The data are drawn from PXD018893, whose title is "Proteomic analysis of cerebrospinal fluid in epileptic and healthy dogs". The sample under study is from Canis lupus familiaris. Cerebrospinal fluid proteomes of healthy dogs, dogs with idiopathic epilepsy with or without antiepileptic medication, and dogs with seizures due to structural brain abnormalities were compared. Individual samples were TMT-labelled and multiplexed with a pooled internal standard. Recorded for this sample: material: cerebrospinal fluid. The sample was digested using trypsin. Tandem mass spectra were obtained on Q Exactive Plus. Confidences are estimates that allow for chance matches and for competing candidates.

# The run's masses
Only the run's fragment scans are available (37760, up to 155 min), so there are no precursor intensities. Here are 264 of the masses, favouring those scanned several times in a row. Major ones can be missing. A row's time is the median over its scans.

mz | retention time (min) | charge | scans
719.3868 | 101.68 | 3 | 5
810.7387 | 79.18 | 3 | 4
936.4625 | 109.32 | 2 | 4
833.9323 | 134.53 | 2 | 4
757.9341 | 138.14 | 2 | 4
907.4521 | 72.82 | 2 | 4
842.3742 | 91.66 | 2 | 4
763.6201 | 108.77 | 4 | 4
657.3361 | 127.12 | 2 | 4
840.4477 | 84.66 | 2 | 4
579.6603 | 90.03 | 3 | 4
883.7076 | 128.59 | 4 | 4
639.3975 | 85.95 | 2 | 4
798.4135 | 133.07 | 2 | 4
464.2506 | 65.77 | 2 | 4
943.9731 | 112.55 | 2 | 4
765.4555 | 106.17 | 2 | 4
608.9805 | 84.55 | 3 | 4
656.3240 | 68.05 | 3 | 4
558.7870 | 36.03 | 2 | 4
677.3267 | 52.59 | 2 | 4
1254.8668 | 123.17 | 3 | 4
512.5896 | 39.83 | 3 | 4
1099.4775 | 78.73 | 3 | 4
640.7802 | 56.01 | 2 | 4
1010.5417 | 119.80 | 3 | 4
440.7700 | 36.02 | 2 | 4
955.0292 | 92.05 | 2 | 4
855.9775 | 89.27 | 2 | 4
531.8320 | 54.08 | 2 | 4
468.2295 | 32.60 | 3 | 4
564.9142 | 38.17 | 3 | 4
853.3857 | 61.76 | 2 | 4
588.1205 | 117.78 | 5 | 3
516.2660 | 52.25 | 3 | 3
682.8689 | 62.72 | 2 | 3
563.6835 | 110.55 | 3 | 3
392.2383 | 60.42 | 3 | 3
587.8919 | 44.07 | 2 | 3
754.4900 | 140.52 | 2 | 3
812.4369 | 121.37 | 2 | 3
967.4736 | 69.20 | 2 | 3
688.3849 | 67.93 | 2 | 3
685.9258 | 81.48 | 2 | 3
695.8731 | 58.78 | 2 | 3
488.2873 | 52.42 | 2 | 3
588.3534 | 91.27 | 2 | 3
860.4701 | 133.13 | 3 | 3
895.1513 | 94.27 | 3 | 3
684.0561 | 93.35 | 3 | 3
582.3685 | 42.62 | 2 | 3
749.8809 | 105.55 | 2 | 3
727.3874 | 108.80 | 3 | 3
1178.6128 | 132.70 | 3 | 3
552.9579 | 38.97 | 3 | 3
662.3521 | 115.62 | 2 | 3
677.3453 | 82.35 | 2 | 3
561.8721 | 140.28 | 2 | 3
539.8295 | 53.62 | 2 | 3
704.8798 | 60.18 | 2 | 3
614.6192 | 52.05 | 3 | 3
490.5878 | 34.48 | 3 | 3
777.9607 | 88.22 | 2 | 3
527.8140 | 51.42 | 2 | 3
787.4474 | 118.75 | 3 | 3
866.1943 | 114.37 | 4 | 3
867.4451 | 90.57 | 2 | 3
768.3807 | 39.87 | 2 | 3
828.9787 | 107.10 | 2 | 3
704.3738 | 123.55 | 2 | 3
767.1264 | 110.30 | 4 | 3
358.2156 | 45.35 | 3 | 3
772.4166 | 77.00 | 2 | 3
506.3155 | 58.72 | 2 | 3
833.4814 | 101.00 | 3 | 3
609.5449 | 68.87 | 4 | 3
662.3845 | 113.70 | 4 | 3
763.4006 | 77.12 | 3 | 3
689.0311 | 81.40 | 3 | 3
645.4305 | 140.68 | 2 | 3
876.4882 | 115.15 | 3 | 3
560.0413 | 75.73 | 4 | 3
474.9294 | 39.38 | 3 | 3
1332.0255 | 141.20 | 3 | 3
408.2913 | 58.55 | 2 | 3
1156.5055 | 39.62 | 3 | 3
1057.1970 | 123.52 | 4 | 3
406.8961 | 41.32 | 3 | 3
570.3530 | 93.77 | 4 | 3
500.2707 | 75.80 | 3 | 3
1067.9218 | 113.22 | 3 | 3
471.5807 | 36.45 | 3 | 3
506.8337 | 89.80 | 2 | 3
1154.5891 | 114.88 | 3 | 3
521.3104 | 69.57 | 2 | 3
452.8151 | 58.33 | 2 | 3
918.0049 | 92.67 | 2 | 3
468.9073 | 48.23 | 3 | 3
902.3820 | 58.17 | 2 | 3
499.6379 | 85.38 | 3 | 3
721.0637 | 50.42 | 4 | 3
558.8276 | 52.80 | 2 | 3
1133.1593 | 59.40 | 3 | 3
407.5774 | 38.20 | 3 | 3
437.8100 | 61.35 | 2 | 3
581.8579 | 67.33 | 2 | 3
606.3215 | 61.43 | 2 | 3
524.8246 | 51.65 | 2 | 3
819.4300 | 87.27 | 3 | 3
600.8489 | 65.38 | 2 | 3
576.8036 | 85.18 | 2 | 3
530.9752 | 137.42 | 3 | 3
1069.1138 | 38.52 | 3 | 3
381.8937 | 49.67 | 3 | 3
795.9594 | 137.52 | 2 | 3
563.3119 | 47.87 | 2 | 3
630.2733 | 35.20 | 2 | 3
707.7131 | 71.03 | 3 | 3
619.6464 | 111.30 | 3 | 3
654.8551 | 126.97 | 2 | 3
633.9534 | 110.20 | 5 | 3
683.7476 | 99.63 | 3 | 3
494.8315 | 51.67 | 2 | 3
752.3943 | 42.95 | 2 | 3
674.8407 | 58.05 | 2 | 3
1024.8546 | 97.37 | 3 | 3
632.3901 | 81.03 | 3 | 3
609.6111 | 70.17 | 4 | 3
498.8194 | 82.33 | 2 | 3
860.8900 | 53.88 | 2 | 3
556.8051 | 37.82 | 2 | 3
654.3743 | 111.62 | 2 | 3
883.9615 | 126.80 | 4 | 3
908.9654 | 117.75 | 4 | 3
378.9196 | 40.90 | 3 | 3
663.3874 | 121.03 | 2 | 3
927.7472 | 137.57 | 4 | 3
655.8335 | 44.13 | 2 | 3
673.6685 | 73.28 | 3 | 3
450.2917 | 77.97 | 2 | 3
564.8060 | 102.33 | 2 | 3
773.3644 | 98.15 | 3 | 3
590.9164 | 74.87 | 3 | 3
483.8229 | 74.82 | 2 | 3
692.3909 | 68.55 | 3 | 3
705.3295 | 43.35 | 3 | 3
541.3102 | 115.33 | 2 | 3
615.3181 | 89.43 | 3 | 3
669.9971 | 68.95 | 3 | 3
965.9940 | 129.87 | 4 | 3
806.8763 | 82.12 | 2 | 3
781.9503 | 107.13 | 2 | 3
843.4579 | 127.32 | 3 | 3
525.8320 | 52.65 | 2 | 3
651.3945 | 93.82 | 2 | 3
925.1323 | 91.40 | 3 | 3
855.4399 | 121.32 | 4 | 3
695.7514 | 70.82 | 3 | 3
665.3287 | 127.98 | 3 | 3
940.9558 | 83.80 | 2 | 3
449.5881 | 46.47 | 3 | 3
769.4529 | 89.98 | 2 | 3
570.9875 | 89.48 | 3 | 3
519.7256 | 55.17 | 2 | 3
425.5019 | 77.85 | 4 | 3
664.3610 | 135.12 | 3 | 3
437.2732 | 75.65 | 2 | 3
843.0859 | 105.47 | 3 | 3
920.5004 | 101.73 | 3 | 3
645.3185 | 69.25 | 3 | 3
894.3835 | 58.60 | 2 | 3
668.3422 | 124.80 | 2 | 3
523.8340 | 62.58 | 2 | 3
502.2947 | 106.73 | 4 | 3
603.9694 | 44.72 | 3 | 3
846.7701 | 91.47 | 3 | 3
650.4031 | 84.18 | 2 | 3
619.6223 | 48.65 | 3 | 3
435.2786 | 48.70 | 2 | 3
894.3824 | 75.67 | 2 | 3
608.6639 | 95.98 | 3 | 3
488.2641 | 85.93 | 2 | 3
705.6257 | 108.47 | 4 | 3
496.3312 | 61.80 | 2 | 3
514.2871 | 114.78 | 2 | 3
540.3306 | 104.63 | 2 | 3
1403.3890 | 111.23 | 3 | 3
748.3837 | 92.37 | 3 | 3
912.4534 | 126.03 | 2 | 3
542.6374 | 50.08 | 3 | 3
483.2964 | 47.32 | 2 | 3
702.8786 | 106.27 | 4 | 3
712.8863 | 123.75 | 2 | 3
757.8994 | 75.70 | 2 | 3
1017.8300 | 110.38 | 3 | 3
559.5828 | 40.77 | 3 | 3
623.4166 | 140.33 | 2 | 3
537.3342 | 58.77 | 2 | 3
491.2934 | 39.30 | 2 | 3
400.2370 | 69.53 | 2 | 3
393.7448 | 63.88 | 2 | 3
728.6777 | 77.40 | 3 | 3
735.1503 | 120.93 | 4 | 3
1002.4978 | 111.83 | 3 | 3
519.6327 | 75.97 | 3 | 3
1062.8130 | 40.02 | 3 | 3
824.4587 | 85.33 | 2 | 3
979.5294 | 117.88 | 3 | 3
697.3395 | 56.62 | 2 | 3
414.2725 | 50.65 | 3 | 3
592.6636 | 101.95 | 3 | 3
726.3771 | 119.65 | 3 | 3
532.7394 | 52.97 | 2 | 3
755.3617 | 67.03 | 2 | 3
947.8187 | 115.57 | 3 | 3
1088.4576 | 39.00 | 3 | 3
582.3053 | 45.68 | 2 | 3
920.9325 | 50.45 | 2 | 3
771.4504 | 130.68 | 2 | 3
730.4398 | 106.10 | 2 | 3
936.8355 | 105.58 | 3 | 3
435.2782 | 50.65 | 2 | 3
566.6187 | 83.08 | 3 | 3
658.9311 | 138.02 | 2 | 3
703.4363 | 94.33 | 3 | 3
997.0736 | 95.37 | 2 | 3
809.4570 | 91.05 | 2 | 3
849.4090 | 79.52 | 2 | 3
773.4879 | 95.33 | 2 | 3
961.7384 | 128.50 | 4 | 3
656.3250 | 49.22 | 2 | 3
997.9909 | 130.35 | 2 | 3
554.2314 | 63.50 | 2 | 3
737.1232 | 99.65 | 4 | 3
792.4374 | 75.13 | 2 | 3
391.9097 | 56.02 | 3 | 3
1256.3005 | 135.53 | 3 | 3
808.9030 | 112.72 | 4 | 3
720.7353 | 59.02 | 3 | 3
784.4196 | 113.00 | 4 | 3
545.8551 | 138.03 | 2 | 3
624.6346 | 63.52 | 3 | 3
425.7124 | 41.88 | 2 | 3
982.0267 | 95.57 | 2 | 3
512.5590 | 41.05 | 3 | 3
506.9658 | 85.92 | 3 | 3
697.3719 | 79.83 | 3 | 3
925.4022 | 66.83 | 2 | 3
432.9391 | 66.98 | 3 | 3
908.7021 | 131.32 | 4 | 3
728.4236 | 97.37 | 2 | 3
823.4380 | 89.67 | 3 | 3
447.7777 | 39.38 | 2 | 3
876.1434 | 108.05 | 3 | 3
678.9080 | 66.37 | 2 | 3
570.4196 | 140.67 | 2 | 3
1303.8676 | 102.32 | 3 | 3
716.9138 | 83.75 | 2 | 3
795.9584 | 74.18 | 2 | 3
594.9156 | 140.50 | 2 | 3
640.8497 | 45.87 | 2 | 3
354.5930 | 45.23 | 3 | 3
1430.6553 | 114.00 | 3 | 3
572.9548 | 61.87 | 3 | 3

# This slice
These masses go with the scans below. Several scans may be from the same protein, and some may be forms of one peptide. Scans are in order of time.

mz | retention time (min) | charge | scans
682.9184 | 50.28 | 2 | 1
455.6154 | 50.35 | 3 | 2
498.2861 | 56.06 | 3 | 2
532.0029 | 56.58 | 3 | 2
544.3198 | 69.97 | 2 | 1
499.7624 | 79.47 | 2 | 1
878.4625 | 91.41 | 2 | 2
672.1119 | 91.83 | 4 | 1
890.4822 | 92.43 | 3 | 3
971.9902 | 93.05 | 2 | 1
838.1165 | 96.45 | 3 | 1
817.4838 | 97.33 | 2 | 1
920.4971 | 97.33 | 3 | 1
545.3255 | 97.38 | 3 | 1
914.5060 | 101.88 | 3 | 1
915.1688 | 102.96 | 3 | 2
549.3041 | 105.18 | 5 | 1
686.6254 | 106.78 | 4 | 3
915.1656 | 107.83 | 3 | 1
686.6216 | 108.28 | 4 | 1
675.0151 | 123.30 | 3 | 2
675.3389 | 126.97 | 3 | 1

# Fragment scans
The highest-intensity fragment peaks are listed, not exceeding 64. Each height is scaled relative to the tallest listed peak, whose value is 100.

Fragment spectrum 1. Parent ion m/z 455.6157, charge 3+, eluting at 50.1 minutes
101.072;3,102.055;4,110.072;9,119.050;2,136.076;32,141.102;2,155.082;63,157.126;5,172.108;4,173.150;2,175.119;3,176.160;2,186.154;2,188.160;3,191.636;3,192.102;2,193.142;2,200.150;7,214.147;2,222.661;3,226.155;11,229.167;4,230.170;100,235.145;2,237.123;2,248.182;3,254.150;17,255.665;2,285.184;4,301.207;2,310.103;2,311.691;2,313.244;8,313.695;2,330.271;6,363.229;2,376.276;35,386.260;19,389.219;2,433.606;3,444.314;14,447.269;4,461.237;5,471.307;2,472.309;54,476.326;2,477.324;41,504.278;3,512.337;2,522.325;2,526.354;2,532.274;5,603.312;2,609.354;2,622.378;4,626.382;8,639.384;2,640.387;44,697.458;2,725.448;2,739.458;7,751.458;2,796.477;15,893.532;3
Putative IDs: {"NK(+229.16)PGVYTK(+229.16)": "99%"}
Source protein: Trypsin (P00761, Sus scrofa), a common contaminant
Annotation:
mz,ion
136.076,imm(Y)
155.082,int. PG
230.170,intact tag
254.150,int. PGV
285.184,b3^2
311.691,y3-H2O^2
313.695,b4^2
363.229,b5^2
376.276,y1
444.314,a2
447.269,y6^2
472.309,b2
477.324,y2
512.337,int. K(+229.16)PG
609.354,b4-NH3
622.378,y3-H2O
626.382,b4
640.387,y3
697.458,a5
725.448,b5
739.458,y4
796.477,y5
893.532,y6

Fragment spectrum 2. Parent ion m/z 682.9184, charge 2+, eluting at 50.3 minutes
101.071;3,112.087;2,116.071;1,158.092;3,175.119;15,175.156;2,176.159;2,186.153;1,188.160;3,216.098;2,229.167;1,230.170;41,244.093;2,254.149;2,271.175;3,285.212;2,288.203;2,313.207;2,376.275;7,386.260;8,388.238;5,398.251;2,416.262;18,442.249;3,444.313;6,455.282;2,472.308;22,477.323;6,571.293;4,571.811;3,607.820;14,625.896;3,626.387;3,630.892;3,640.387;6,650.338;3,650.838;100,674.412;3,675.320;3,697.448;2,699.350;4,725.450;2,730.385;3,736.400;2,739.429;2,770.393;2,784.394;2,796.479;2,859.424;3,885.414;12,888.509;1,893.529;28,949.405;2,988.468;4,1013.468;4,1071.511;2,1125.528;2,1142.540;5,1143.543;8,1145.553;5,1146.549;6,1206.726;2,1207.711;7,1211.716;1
Same neutral mass as scan 1, in a different charge state and at about the same time. The peaks in common include that scan's b2, b4, b5, y1, y2, y3, y5 and y6.
Putative IDs: {"NK(+229.16)PGVYTK(+229.16)": "99%"}
Source protein: Trypsin (P00761, Sus scrofa), a common contaminant
Annotation:
mz,ion
230.170,intact tag
254.149,int. PGV
376.275,y1
444.313,a2
455.282,b2-NH3
472.308,b2
477.323,y2
625.896,y7^2
626.387,b4
640.387,y3
674.412,parent-NH3^2
725.450,b5
796.479,y5
888.509,b6
893.529,y6

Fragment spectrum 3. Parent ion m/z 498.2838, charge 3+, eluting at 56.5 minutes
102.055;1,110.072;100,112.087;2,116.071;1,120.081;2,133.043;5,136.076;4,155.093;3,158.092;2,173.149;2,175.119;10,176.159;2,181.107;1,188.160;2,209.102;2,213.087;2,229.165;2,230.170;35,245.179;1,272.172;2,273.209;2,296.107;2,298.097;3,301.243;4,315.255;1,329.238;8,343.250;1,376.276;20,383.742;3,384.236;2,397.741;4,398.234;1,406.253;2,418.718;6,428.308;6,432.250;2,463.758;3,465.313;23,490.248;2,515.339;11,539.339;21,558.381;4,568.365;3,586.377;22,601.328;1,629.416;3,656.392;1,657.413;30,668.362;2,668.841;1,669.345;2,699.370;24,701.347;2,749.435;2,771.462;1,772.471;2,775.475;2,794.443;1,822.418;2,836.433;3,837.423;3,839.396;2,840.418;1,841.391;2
Putative IDs: {"(+229.16)-VVSAAHC(+57.02)YK(+229.16)": "99%"}
Source protein: Trypsin (P00761, Sus scrofa) (or a close relative), a common contaminant
Annotation:
mz,ion
110.072,imm(H)
133.043,imm(C(cam))
136.076,imm(Y)
181.107,int. AH-CO
209.102,int. AH
230.170,intact tag
298.097,int. HC(+57.02)
301.243,a1
329.238,b1
376.276,y1
397.741,b6^2
418.718,y4^2
428.308,b2
515.339,b3
539.339,y2
558.381,a4
568.365,b4-H2O
586.377,b4
629.416,a5
657.413,b5
699.370,y3
836.433,y4

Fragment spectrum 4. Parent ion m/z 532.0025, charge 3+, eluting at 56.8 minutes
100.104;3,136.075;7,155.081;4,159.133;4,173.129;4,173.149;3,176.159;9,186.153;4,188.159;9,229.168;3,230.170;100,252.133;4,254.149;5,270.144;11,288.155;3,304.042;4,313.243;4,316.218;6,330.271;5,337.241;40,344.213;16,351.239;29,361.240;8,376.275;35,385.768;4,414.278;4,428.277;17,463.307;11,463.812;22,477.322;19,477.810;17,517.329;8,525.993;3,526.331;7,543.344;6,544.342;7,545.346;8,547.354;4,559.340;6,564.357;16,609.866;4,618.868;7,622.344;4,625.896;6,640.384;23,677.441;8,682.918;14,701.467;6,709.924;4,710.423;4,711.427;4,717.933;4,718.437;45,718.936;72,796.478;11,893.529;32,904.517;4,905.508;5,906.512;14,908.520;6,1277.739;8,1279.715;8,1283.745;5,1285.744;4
Relative to scan 1, this peptide measures about 229.16 Da heavier. Shared peaks include that scan's y1, y2, y3, y5 and y6. Moved by the same mass, divided by the ion's charge: that scan's b2 to 701.467, b4^2 to 428.277, b5^2 to 477.810.
Putative IDs: {"(+229.16)-NK(+229.16)PGVYTK(+229.16)": "99%"}
Source protein: Trypsin (P00761, Sus scrofa), a common contaminant
Annotation:
mz,ion
136.075,imm(Y)
230.170,intact tag
254.149,int. PGV
316.218,a1
344.213,b1
351.239,b2^2
376.275,y1
428.277,b4^2
477.322,y2
477.810,b5^2
525.993,parent-H2O^3
526.331,parent-NH3^3
559.340,b6^2
609.866,b7^2
625.896,y7^2
640.384,y3
701.467,b2
796.478,y5
893.529,y6

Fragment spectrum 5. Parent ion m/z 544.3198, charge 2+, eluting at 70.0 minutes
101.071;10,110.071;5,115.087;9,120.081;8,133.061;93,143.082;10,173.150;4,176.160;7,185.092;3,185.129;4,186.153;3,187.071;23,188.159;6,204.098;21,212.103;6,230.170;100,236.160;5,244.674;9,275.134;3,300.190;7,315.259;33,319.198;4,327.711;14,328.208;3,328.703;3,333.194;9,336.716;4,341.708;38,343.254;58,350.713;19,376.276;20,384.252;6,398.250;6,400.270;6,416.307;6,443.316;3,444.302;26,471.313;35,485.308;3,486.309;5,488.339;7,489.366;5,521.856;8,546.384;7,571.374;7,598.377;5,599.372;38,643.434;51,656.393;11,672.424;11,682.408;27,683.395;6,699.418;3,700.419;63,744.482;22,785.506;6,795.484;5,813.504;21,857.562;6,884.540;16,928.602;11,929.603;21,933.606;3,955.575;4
Putative IDs: {"(+229.16)-IQQTIAAN": "99%"}
Source protein: Trypsin (P00761, Sus scrofa), a common contaminant
Annotation:
mz,ion
101.071,imm(Q)
115.087,int. AA-CO
133.061,y1
143.082,int. AA
185.129,int. IA
187.071,y2-NH3
204.098,y2
230.170,intact tag
275.134,y3
315.259,a1
343.254,b1
443.316,a2
471.313,b2
571.374,a3
599.372,b3
672.424,a4
682.408,b4-H2O
683.395,b4-NH3
700.419,b4
785.506,a5
813.504,b5
884.540,b6
955.575,b7

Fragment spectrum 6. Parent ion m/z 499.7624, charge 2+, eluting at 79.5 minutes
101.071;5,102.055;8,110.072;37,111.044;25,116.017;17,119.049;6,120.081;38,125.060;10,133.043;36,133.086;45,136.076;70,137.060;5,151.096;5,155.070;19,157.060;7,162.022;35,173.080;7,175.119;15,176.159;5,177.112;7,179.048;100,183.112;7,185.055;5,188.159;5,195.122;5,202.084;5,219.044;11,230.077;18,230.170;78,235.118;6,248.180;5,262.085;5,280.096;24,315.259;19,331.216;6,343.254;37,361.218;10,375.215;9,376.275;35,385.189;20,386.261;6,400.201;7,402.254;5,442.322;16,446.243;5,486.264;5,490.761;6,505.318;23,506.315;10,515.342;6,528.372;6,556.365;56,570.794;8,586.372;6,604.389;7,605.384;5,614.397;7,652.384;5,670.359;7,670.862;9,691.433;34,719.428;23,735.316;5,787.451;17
Putative IDs: {"(+229.16)-IVGGYTC(+57.02)": "95%"}
Source protein: Trypsin (P00761, Sus scrofa) (or a close relative), a common contaminant
Annotation:
mz,ion
133.043,imm(C(cam))
136.076,imm(Y)
179.048,y1
230.170,intact tag
262.085,y2-H2O
280.096,y2
315.259,a1
343.254,b1
442.322,b2
490.761,parent-H2O^2
528.372,a4
556.365,b4
691.433,a5
719.428,b5

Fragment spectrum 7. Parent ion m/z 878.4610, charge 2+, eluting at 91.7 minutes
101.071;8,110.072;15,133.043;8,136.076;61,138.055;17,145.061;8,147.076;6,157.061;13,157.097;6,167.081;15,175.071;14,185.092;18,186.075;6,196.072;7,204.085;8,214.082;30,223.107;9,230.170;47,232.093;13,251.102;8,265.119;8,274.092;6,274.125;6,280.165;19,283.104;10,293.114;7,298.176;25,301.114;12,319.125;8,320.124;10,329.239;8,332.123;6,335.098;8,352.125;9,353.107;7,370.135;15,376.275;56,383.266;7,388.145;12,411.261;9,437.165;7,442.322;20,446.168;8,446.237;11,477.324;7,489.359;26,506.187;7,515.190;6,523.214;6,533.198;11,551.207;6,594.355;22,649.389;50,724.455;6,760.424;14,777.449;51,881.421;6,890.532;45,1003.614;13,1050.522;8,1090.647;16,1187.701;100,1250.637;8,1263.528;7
Putative IDs: {"SSGSSYPSLLQC(+57.02)LK(+229.16)": "99%"}
Source protein: Trypsin (P00761, Sus scrofa), a common contaminant
Annotation:
mz,ion
101.071,imm(Q)
133.043,imm(C(cam))
136.076,imm(Y)
145.061,int. SG
147.076,a2
157.061,b2-H2O
157.097,int. PS-CO
167.081,int. PS-H2O
175.071,b2
185.092,int. PS
214.082,b3-H2O
223.107,int. SY-CO
230.170,intact tag
232.093,b3
251.102,int. SY
280.165,int. PSL-H2O
298.176,int. PSL
301.114,b4-H2O
319.125,b4
376.275,y1
388.145,b5-H2O
411.261,int. PSLL
489.359,y2
551.207,b6-H2O
594.355,y8^2
649.389,y3
760.424,y4-NH3
777.449,y4
890.532,y5
1003.614,y6
1090.647,y7
1187.701,y8

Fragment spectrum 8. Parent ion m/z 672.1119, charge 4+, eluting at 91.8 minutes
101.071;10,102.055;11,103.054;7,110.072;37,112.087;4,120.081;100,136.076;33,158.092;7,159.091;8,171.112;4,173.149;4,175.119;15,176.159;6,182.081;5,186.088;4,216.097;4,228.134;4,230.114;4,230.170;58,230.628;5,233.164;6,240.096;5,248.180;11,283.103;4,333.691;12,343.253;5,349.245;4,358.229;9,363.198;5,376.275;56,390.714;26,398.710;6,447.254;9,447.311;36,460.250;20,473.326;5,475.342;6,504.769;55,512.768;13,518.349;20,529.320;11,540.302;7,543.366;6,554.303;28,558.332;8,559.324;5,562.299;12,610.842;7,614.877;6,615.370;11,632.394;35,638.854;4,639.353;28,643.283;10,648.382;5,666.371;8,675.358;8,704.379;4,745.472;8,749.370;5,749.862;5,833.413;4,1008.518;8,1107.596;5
Putative IDs: no confident match

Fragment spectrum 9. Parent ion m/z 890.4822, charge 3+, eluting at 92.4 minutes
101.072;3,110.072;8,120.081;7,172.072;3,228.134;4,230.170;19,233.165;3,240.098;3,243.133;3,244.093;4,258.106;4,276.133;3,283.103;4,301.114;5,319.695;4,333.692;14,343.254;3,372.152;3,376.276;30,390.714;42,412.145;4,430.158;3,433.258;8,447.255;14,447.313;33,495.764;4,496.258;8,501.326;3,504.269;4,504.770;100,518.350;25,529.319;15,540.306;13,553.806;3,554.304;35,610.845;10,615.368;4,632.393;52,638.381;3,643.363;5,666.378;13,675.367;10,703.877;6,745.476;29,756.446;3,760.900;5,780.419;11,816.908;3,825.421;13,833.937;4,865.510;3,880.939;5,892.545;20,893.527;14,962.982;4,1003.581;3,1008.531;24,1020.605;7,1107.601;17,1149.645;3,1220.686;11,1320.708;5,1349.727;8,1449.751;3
Putative IDs: {"(+229.16)-LGEHNIDVLEGNEQFINAAK(+229.16)": "99%"}
Source protein: Trypsin (P00761, Sus scrofa), a common contaminant
Annotation:
mz,ion
101.072,imm(Q)
110.072,imm(H)
120.081,imm(F)
172.072,int. GN
228.134,int. NI
230.170,intact tag
240.098,int. EQ-H2O
243.133,int. LE
244.093,int. NE
258.106,int. EQ
276.133,int. QF
283.103,int. EGN-H2O
301.114,int. EGN
333.692,b4^2
343.254,b1
372.152,int. NEQ
376.276,y1
390.714,b5^2
430.158,int. EGNE
447.255,b6^2
447.313,y2
495.764,b7-H2O^2
496.258,b7-NH3^2
501.326,a3
504.770,b7^2
518.350,y3
529.319,b3
554.304,b8^2
610.845,b9^2
615.368,y4-NH3
632.393,y4
638.381,a4
666.378,b4
675.367,b10^2
703.877,b11^2
745.476,y5
760.900,b12^2
780.419,b5
816.908,b13-NH3^2
825.421,b13^2
880.939,b14-NH3^2
892.545,y6
962.982,b15^2
1003.581,y7-NH3
1008.531,b7
1020.605,y7
1107.601,b8
1149.645,y8
1220.686,b9
1320.708,y10
1349.727,b10
1449.751,y11

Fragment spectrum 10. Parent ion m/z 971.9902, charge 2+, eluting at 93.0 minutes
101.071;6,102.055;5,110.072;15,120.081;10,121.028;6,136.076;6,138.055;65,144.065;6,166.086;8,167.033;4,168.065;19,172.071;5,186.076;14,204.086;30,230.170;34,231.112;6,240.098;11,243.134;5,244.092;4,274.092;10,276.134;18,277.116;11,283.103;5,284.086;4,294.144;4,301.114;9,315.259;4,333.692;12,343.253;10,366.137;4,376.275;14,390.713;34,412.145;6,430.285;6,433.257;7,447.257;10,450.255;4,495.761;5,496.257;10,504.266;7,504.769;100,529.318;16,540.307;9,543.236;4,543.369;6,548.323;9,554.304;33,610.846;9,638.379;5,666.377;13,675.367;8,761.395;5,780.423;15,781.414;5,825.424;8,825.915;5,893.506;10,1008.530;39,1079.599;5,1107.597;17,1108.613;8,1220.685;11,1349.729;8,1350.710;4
Compared with scan 9, this peptide measures about 726.46 Da lighter. The peaks in common include that scan's b7^2, b8, b8^2, b9, b9^2, b10, b10^2 and b13^2. Shifted by that mass: that scan's y6 to 166.086 (y1 here), y7 to 294.144 (y2 here).
Putative IDs: {"(+229.16)-LGEHNIDVLEGNEQF": "99%"}
Source protein: Trypsin (P00761, Sus scrofa), a common contaminant
Annotation:
mz,ion
101.071,imm(Q)
102.055,imm(E)
110.072,imm(H)
120.081,imm(F)
166.086,y1
172.071,int. GN
230.170,intact tag
243.134,int. LE
244.092,int. NE
276.134,y2-H2O
277.116,y2-NH3
283.103,int. EGN-H2O
294.144,y2
301.114,int. EGN
315.259,a1
343.253,b1
495.761,b7-H2O^2
496.257,b7-NH3^2
504.769,b7^2
529.318,b3
554.304,b8^2
610.846,b9^2
638.379,a4
666.377,b4
675.367,b10^2
780.423,b5
825.424,b13^2
893.506,b6
1008.530,b7
1079.599,a8
1107.597,b8
1220.685,b9
1349.729,b10

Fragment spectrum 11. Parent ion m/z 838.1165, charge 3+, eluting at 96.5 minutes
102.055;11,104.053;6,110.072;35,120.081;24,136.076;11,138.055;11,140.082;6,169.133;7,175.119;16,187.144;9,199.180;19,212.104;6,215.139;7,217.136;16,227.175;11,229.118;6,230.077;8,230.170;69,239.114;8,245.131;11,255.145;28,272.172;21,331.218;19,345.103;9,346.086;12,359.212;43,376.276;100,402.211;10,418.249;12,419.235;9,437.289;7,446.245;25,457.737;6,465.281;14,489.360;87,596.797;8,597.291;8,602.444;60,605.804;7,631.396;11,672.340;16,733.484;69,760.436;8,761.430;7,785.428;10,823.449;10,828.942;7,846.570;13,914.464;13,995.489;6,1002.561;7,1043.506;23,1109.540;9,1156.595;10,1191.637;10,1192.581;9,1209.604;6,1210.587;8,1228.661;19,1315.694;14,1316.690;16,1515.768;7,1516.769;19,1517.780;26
Putative IDs: {"IITHPNFNGNTLDNDIMLIK(+229.16)": "90%"}
Source protein: Trypsin (P00761, Sus scrofa), a common contaminant
Annotation:
mz,ion
104.053,imm(M)
110.072,imm(H)
120.081,imm(F)
187.144,int. IT-CO
199.180,a2
212.104,int. PN
215.139,int. IT
217.136,int. IM-CO
227.175,b2
229.118,int. LD
230.077,int. DN
230.170,intact tag
239.114,int. TH
245.131,int. IM
345.103,int. DND
376.276,y1
437.289,a4
465.281,b4
489.360,y2
602.444,y3
733.484,y4
823.449,b7
846.570,y5
1192.581,b11-NH3
1209.604,b11

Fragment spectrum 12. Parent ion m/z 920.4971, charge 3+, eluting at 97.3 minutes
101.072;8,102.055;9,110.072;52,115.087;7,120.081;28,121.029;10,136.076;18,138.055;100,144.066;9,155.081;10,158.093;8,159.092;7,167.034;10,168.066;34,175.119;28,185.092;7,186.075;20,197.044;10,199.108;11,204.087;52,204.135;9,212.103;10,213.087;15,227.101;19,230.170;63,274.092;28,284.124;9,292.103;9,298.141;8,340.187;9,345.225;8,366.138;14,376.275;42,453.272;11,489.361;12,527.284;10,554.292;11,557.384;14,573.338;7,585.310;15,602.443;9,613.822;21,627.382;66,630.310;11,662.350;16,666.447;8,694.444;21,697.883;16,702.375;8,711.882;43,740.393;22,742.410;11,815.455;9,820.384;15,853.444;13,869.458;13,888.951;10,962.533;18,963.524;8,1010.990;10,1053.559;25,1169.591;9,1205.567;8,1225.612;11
Putative IDs: {"(+229.16)-IITHPNFN(+0.98)GN(+0.98)TLDNDIM(+15.99)LIK(+229.16)": "25%", "(+229.16)-IITHPNFN(+0.98)GNTLDNDIM(+15.99)LIK(+229.16) at M+1": "20%", "(+229.16)-IITHPNFN(+0.98)GNTLDN(+0.98)DIM(+15.99)LIK(+229.16)": "10%"}
Source protein: Trypsin (P00761, Sus scrofa), a common contaminant, if the peptide is right
Annotation (top candidate):
mz,ion
110.072,imm(H)
120.081,imm(F)
230.170,intact tag
376.275,y1
453.272,b6^2
489.361,y2
557.384,b3
602.443,y3
666.447,a4
694.444,b4

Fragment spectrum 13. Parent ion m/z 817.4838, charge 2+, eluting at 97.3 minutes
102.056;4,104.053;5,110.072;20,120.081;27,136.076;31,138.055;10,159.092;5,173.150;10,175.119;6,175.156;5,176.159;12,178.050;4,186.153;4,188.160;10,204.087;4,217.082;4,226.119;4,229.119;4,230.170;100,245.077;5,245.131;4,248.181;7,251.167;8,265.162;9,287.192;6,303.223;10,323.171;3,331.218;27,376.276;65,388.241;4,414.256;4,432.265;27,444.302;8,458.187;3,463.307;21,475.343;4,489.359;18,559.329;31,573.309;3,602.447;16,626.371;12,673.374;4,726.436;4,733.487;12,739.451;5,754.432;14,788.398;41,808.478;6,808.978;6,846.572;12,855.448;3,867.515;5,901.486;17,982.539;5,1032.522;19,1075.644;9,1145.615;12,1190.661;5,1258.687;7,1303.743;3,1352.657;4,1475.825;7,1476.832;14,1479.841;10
Compared with scan 11, this peptide measures about 878.37 Da lighter. Shared peaks include scan 11's y1, y2, y3, y4 and y5.
Putative IDs: {"(+229.16)-TLDNDIMLIK(+229.16)": "80%", "(+229.16)-TIDNDIMLIK(+229.16)": "15%"}
The I/L forms fit the peaks equally well.
Source protein: Trypsin (P00761, Sus scrofa), a common contaminant
Annotation (top candidate):
mz,ion
104.053,imm(M)
229.119,int. LD
230.170,intact tag
245.131,int. IM
303.223,a1
331.218,b1
376.276,y1
444.302,b2
458.187,int. LDND
489.359,y2
559.329,b3
602.447,y3
673.374,b4
733.487,y4
788.398,b5
808.478,parent-H2O^2
808.978,parent-NH3^2
846.572,y5
901.486,b6
1032.522,b7
1075.644,y7
1145.615,b8
1190.661,y8
1258.687,b9
1303.743,y9

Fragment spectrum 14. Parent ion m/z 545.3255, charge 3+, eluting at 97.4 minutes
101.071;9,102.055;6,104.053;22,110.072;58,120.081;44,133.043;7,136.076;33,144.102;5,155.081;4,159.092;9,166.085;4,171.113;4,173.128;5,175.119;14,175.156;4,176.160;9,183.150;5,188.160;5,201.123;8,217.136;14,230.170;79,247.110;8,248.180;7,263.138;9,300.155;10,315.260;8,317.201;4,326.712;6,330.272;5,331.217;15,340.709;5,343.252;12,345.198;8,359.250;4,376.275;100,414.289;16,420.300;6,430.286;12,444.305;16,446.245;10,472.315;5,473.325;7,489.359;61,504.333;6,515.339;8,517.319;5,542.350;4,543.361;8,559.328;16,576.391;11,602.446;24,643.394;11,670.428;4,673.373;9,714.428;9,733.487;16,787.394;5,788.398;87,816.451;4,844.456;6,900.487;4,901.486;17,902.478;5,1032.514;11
Compared with scan 11, this peptide measures about 878.37 Da lighter. Recurring here: that scan's y1, y2, y3 and y4.
Putative IDs: {"(+229.16)-TLDNDIMLIK(+229.16)": "80%", "(+229.16)-TIDNDIMLIK(+229.16)": "15%"}
The I/L forms fit the peaks equally well.
Source protein: Trypsin (P00761, Sus scrofa), a common contaminant
Annotation (top candidate):
mz,ion
104.053,imm(M)
230.170,intact tag
331.217,b1
359.250,y1-NH3
376.275,y1
444.305,b2
489.359,y2
559.328,b3
602.446,y3
673.373,b4
733.487,y4
788.398,b5
901.486,b6
1032.514,b7

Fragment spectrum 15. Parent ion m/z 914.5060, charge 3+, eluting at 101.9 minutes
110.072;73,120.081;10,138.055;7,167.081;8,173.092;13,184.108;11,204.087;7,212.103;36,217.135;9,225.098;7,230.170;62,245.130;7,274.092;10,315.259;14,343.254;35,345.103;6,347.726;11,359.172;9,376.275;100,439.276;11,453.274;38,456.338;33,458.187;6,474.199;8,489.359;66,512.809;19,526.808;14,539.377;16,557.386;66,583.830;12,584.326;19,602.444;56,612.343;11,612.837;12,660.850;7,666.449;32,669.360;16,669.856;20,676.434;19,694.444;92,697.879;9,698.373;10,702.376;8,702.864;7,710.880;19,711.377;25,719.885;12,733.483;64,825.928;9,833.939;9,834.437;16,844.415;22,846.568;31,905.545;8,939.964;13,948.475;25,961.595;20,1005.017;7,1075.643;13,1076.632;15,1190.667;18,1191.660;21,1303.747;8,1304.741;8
Relative to scan 11, this peptide measures about 229.17 Da heavier. Recurring here: scan 11's y1, y2, y3, y4 and y5. Moved by the same mass: that scan's b2 to 456.338, b4 to 694.444.
Putative IDs: {"(+229.16)-IITHPNFNGNTLDNDIMLIK(+229.16)": "99%"}
Source protein: Trypsin (P00761, Sus scrofa), a common contaminant
Annotation:
mz,ion
110.072,imm(H)
120.081,imm(F)
184.108,int. PN-CO
212.103,int. PN
217.135,int. IM-CO
230.170,intact tag
245.130,int. IM
315.259,a1
343.254,b1
345.103,int. DND
347.726,b4^2
359.172,int. PNF
376.275,y1
453.274,b6^2
456.338,b2
458.187,int. LDND
474.199,int. NDIM
489.359,y2
526.808,b7^2
539.377,b3-H2O
557.386,b3
583.830,b8^2
602.444,y3
612.343,b9^2
660.850,b10-NH3^2
666.449,a4
669.360,b10^2
669.856,b10^2 isotope
676.434,b4-H2O
694.444,b4
710.880,b11-H2O^2
711.377,b11-NH3^2
719.885,b11^2
733.483,y4
833.939,b13^2
834.437,b13^2 isotope
846.568,y5
905.545,b6
939.964,b15-NH3^2
948.475,b15^2
961.595,y6
1005.017,b16^2
1075.643,y7
1190.667,y8
1191.660,y8 isotope
1303.747,y9
1304.741,y9 isotope

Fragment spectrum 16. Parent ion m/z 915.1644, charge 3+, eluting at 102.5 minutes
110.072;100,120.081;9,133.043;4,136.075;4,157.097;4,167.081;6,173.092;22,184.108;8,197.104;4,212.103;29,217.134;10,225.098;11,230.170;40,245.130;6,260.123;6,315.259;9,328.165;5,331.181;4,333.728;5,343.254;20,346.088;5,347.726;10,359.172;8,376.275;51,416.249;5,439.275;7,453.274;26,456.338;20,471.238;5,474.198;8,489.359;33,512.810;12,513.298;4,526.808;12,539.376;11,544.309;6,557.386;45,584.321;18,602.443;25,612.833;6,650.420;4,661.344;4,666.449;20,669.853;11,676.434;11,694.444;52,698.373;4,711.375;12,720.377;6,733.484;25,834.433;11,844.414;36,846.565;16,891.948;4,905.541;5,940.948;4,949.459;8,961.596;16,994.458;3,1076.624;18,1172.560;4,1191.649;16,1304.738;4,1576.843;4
Against scan 15, the neutral mass is about 1.98 Da heavier. Shared peaks include that scan's b6^2, b7^2, y1, y2, y3, y4, y5 and y6. Moved by the same mass, divided by the ion's charge: scan 15's b15^2 to 949.459.
Putative IDs: {"(+229.16)-IITHPNFN(+0.98)GNTLDN(+0.98)DIMLIK(+229.16)": "99%"}
Source protein: Trypsin (P00761, Sus scrofa), a common contaminant
Annotation:
mz,ion
110.072,imm(H)
120.081,imm(F)
184.108,int. PN-CO
212.103,int. PN
230.170,intact tag
245.130,int. IM
315.259,a1
343.254,b1
346.088,int. DN(+0.98)D
347.726,b4^2
359.172,int. PNF
376.275,y1
453.274,b6^2
456.338,b2
474.198,int. PNFN(+0.98)
489.359,y2
526.808,b7^2
539.376,b3-H2O
557.386,b3
584.321,b8^2
602.443,y3
612.833,b9^2
661.344,b10-NH3^2
666.449,a4
669.853,b10^2
676.434,b4-H2O
694.444,b4
711.375,b11-H2O^2
720.377,b11^2
733.484,y4
834.433,b13^2
846.565,y5
891.948,b14^2
905.541,b6
940.948,b15-NH3^2
949.459,b15^2
961.596,y6
1076.624,y7
1191.649,y8
1304.738,y9
1576.843,y12

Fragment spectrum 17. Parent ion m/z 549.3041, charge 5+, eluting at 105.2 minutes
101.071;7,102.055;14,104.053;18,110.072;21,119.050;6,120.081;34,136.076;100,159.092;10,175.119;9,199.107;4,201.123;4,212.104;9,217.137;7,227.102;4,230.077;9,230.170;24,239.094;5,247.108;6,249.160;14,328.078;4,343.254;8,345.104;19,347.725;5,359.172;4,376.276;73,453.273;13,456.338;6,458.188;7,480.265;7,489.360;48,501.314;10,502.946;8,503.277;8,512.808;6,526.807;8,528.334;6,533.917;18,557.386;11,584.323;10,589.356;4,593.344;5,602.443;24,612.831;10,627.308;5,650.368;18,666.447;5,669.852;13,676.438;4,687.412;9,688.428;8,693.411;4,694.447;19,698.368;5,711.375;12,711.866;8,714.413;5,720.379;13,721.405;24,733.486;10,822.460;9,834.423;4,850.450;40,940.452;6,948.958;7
Against scan 16, the neutral mass is about 0.99 Da lighter. The peaks in common include that scan's b9^2, b10^2, b11^2, b13^2, y1, y2, y3 and y4. Shifted by that mass, divided by the ion's charge: scan 16's b15^2 to 948.958.
Putative IDs: {"(+229.16)-IITHPNFN(+0.98)GNTLDNDIMLIK(+229.16)": "98%"}
Source protein: Trypsin (P00761, Sus scrofa), a common contaminant
Annotation:
mz,ion
104.053,imm(M)
110.072,imm(H)
120.081,imm(F)
212.104,int. PN
230.077,int. DN
230.170,intact tag
343.254,b1
345.104,int. DND
347.725,b4^2
359.172,int. PNF
376.276,y1
453.273,b6^2
456.338,b2
458.188,int. LDND
489.360,y2
526.807,b7^2
557.386,b3
584.323,b8^2
602.443,y3
612.831,b9^2
666.447,a4
669.852,b10^2
676.438,b4-H2O
694.447,b4
711.375,b11-H2O^2
711.866,b11-NH3^2
720.379,b11^2
733.486,y4
834.423,b13^2
940.452,b15-NH3^2
948.958,b15^2

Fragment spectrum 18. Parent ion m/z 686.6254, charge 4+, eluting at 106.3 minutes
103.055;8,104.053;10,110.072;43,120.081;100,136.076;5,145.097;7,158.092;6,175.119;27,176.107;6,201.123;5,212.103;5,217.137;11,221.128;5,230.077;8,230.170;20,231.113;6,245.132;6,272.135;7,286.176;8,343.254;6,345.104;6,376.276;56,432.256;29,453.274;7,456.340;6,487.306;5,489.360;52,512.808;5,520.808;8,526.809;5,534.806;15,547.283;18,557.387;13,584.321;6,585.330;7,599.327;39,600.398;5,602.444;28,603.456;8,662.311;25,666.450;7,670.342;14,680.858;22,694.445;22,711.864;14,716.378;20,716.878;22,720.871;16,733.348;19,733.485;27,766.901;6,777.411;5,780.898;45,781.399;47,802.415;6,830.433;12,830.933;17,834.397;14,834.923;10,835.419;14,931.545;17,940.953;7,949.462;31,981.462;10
The same neutral mass as scan 16, at another charge, but 4 min later. A modification may sit on another residue here, which would move the fragments between the two sites. Shared peaks include scan 16's b6^2, b7^2, b8^2, b15^2, y1, y2, y3 and y4.
Putative IDs: {"(+229.16)-IITHPNFN(+0.98)GN(+0.98)TLDNDIMLIK(+229.16)": "98%"}
Source protein: Trypsin (P00761, Sus scrofa), a common contaminant
Annotation:
mz,ion
104.053,imm(M)
110.072,imm(H)
120.081,imm(F)
212.103,int. PN
217.137,int. IM-CO
230.077,int. DN
230.170,intact tag
245.132,int. IM
343.254,b1
345.104,int. DND
376.276,y1
453.274,b6^2
456.340,b2
489.360,y2
526.809,b7^2
557.387,b3
584.321,b8^2
602.444,y3
666.450,a4
670.342,b10^2
694.445,b4
711.864,b11-H2O^2
720.871,b11^2
733.485,y4
777.411,b12^2
834.923,b13^2
835.419,b13^2 isotope
940.953,b15-NH3^2
949.462,b15^2

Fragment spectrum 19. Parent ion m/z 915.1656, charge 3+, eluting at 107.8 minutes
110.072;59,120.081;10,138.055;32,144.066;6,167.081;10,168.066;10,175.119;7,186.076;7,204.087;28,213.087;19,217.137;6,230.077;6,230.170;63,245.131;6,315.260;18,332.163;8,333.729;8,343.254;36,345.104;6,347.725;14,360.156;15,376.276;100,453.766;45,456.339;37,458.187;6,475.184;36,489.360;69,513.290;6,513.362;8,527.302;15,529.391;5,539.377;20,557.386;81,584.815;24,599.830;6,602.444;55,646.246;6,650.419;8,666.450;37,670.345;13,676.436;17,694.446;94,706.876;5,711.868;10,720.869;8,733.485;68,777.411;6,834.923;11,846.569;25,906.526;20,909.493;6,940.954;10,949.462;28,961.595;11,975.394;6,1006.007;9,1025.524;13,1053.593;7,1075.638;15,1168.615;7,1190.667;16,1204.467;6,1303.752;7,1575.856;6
The same neutral mass as scan 18, in a different charge state, but 2 min later. A modification may sit on another residue here, which would move the fragments between the two sites. Shared peaks include scan 18's b11^2, b12^2, b13^2, b15^2, y1, y2, y3 and y4.
Putative IDs: {"(+229.16)-IITHPN(+0.98)FN(+0.98)GNTLDNDIMLIK(+229.16)": "98%"}
Source protein: Trypsin (P00761, Sus scrofa), a common contaminant
Annotation:
mz,ion
110.072,imm(H)
120.081,imm(F)
213.087,int. PN(+0.98)
217.137,int. IM-CO
230.077,int. DN
230.170,intact tag
245.131,int. IM
315.260,a1
343.254,b1
345.104,int. DND
347.725,b4^2
360.156,int. PN(+0.98)F
376.276,y1
453.766,b6^2
456.339,b2
458.187,int. LDND
475.184,int. PN(+0.98)FN(+0.98)
489.360,y2
527.302,b7^2
529.391,a3
539.377,b3-H2O
557.386,b3
584.815,b8^2
602.444,y3
646.246,int. PN(+0.98)FN(+0.98)GN
666.450,a4
670.345,b10^2
676.436,b4-H2O
694.446,b4
711.868,b11-H2O^2
720.869,b11^2
733.485,y4
777.411,b12^2
834.923,b13^2
846.569,y5
906.526,b6
909.493,parent-NH3^3
940.954,b15-NH3^2
949.462,b15^2
961.595,y6
1006.007,b16^2
1025.524,y16^2
1053.593,b7
1075.638,y7
1168.615,b8
1190.667,y8
1303.752,y9
1575.856,y12

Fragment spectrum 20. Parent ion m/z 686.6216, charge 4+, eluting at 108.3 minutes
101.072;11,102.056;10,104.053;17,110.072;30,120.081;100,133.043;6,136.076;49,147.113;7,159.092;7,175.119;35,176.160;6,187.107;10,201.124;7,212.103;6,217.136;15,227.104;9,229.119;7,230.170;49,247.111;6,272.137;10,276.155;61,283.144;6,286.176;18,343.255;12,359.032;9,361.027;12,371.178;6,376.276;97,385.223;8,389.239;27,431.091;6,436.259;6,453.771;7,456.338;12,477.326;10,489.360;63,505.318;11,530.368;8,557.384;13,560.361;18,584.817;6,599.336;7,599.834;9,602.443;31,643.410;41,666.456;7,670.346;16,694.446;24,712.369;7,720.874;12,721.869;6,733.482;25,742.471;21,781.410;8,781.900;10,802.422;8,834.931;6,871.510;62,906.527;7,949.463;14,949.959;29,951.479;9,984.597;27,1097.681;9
Same neutral mass as scan 16, in a different charge state, but 6 min later. A modification may sit on another residue here, which would move the fragments between the two sites. Shared peaks include that scan's b2, b3, b4, b15^2, y1, y2, y3 and y4.
Putative IDs: {"(+229.16)-IITHPN(+0.98)FN(+0.98)GNTLDNDIMLIK(+229.16)": "90%"}
Source protein: Trypsin (P00761, Sus scrofa), a common contaminant
Annotation:
mz,ion
104.053,imm(M)
110.072,imm(H)
120.081,imm(F)
201.124,int. LD-CO
229.119,int. LD
230.170,intact tag
343.255,b1
376.276,y1
453.771,b6^2
456.338,b2
489.360,y2
557.384,b3
584.817,b8^2
602.443,y3
670.346,b10^2
694.446,b4
720.874,b11^2
733.482,y4
834.931,b13^2
906.527,b6
949.463,b15^2
949.959,b15^2 isotope

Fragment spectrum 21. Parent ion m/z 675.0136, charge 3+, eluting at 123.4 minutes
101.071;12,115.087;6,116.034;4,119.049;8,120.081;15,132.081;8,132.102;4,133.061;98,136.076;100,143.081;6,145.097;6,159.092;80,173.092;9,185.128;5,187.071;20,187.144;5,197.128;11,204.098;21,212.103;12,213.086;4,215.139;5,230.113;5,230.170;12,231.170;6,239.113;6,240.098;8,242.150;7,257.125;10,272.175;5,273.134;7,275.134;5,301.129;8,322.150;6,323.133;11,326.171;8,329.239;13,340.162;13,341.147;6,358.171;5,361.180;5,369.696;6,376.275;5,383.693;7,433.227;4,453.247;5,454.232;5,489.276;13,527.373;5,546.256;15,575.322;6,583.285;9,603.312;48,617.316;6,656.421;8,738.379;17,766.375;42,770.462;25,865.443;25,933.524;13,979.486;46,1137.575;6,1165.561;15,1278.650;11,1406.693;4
Relative to scan 5, this peptide measures about 935.39 Da heavier. Recurring here: that scan's y1, y2 and y3. Moved by the same mass: scan 5's b1 to 1278.650 (b8 here).
Putative IDs: {"(+229.16)-VC(+57.02)NYVNWIQQTIAAN": "99%"}
Source protein: Trypsin (P00761, Sus scrofa), a common contaminant
Annotation:
mz,ion
101.071,imm(Q)
115.087,int. AA-CO
116.034,y1-NH3
133.061,y1
136.076,imm(Y)
143.081,int. AA
159.092,imm(W)
185.128,int. IA
187.071,y2-NH3
187.144,int. TI-CO
197.128,int. TI-H2O
204.098,y2
212.103,int. QT-H2O
215.139,int. TI
230.113,int. QT
230.170,intact tag
242.150,int. IQ
257.125,y3-H2O
273.134,int. NW-CO
275.134,y3
301.129,int. NW
329.239,b1
340.162,int. QQT-H2O
358.171,int. QQT
575.322,a3
603.312,b3
738.379,a4
766.375,b4
865.443,b5
979.486,b6
1137.575,a7
1165.561,b7
1278.650,b8

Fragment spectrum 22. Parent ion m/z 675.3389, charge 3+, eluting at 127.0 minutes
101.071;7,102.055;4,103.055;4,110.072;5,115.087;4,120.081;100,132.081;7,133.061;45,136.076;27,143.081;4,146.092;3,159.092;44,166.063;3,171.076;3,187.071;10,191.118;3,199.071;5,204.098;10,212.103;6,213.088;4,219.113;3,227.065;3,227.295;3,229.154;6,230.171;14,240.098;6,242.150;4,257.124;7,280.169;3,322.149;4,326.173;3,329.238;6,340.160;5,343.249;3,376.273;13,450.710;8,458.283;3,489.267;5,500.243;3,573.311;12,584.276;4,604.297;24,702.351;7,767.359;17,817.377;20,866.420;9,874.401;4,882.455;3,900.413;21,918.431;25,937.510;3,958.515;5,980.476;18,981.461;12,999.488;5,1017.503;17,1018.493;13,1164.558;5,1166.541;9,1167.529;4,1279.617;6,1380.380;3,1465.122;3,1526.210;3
Against scan 21, the neutral mass is about 0.98 Da heavier. Recurring here: that scan's b1, y1 and y2. Moved by the same mass: scan 21's b3 to 604.297, b4 to 767.359, b5 to 866.420, b6 to 980.476, b7 to 1166.541.
Putative IDs: {"(+229.16)-VC(+57.02)N(+0.98)YVNWIQQTIAAN": "99%"}
Source protein: Trypsin (P00761, Sus scrofa), a common contaminant
Annotation:
mz,ion
101.071,imm(Q)
133.061,y1
136.076,imm(Y)
159.092,imm(W)
187.071,y2-NH3
204.098,y2
230.171,intact tag
257.124,y3-H2O
329.238,b1
489.267,b2
604.297,b3
767.359,b4
866.420,b5
980.476,b6
1166.541,b7
1279.617,b8

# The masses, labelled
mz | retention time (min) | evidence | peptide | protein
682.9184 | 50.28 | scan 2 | NK(+229.16)PGVYTK(+229.16) | Trypsin (P00761) of Sus scrofa, a contaminant
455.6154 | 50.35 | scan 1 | NK(+229.16)PGVYTK(+229.16) | Trypsin (P00761) of Sus scrofa, a contaminant
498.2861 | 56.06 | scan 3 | (+229.16)-VVSAAHC(+57.02)YK(+229.16) | Trypsin (P00761) of Sus scrofa (or a close relative), a contaminant
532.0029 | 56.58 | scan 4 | (+229.16)-NK(+229.16)PGVYTK(+229.16) | Trypsin (P00761) of Sus scrofa, a contaminant
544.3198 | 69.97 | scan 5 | (+229.16)-IQQTIAAN | Trypsin (P00761) of Sus scrofa, a contaminant
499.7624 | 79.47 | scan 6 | (+229.16)-IVGGYTC(+57.02) | Trypsin (P00761) of Sus scrofa (or a close relative), a contaminant
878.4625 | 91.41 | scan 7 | SSGSSYPSLLQC(+57.02)LK(+229.16) | Trypsin (P00761) of Sus scrofa, a contaminant
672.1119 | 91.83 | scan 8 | unlabelled | -
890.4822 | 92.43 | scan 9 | (+229.16)-LGEHNIDVLEGNEQFINAAK(+229.16) | Trypsin (P00761) of Sus scrofa, a contaminant
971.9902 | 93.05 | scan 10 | (+229.16)-LGEHNIDVLEGNEQF | Trypsin (P00761) of Sus scrofa, a contaminant
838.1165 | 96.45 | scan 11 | IITHPNFNGNTLDNDIMLIK(+229.16) | Trypsin (P00761) of Sus scrofa, a contaminant
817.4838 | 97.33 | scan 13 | (+229.16)-TLDNDIMLIK(+229.16) (I or L uncertain) | Trypsin (P00761) of Sus scrofa, a contaminant
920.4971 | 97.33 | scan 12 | (+229.16)-IITHPNFN(+0.98)GN(+0.98)TLDNDIM(+15.99)LIK(+229.16) (only a guess) | Trypsin (P00761) of Sus scrofa, a contaminant, if the peptide is right
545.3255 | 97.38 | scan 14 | (+229.16)-TLDNDIMLIK(+229.16) (I or L uncertain) | Trypsin (P00761) of Sus scrofa, a contaminant
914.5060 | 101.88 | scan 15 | (+229.16)-IITHPNFNGNTLDNDIMLIK(+229.16) | Trypsin (P00761) of Sus scrofa, a contaminant
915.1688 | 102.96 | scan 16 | (+229.16)-IITHPNFN(+0.98)GNTLDN(+0.98)DIMLIK(+229.16) | Trypsin (P00761) of Sus scrofa, a contaminant
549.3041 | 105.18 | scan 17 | (+229.16)-IITHPNFN(+0.98)GNTLDNDIMLIK(+229.16) | Trypsin (P00761) of Sus scrofa, a contaminant
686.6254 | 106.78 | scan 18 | (+229.16)-IITHPNFN(+0.98)GN(+0.98)TLDNDIMLIK(+229.16) | Trypsin (P00761) of Sus scrofa, a contaminant
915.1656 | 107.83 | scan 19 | (+229.16)-IITHPN(+0.98)FN(+0.98)GNTLDNDIMLIK(+229.16) | Trypsin (P00761) of Sus scrofa, a contaminant
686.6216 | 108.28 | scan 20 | (+229.16)-IITHPN(+0.98)FN(+0.98)GNTLDNDIMLIK(+229.16) | Trypsin (P00761) of Sus scrofa, a contaminant
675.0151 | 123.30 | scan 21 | (+229.16)-VC(+57.02)NYVNWIQQTIAAN | Trypsin (P00761) of Sus scrofa, a contaminant
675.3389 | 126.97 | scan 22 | (+229.16)-VC(+57.02)N(+0.98)YVNWIQQTIAAN | Trypsin (P00761) of Sus scrofa, a contaminant

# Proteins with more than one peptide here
- Scans 1, 2, 3, 4, 5, 6, 7, 9, 10, 11, 13, 14, 15, 16, 17, 18, 19, 20, 21 and 22: 10 peptides of Trypsin (P00761, Sus scrofa), a common contaminant. These scans cover residues 9-15, 43-51, 58-97, 134-147 and 209-231 of its 231 residues. 2 of the peptides could also come from a close relative. Scan 12 may belong here too.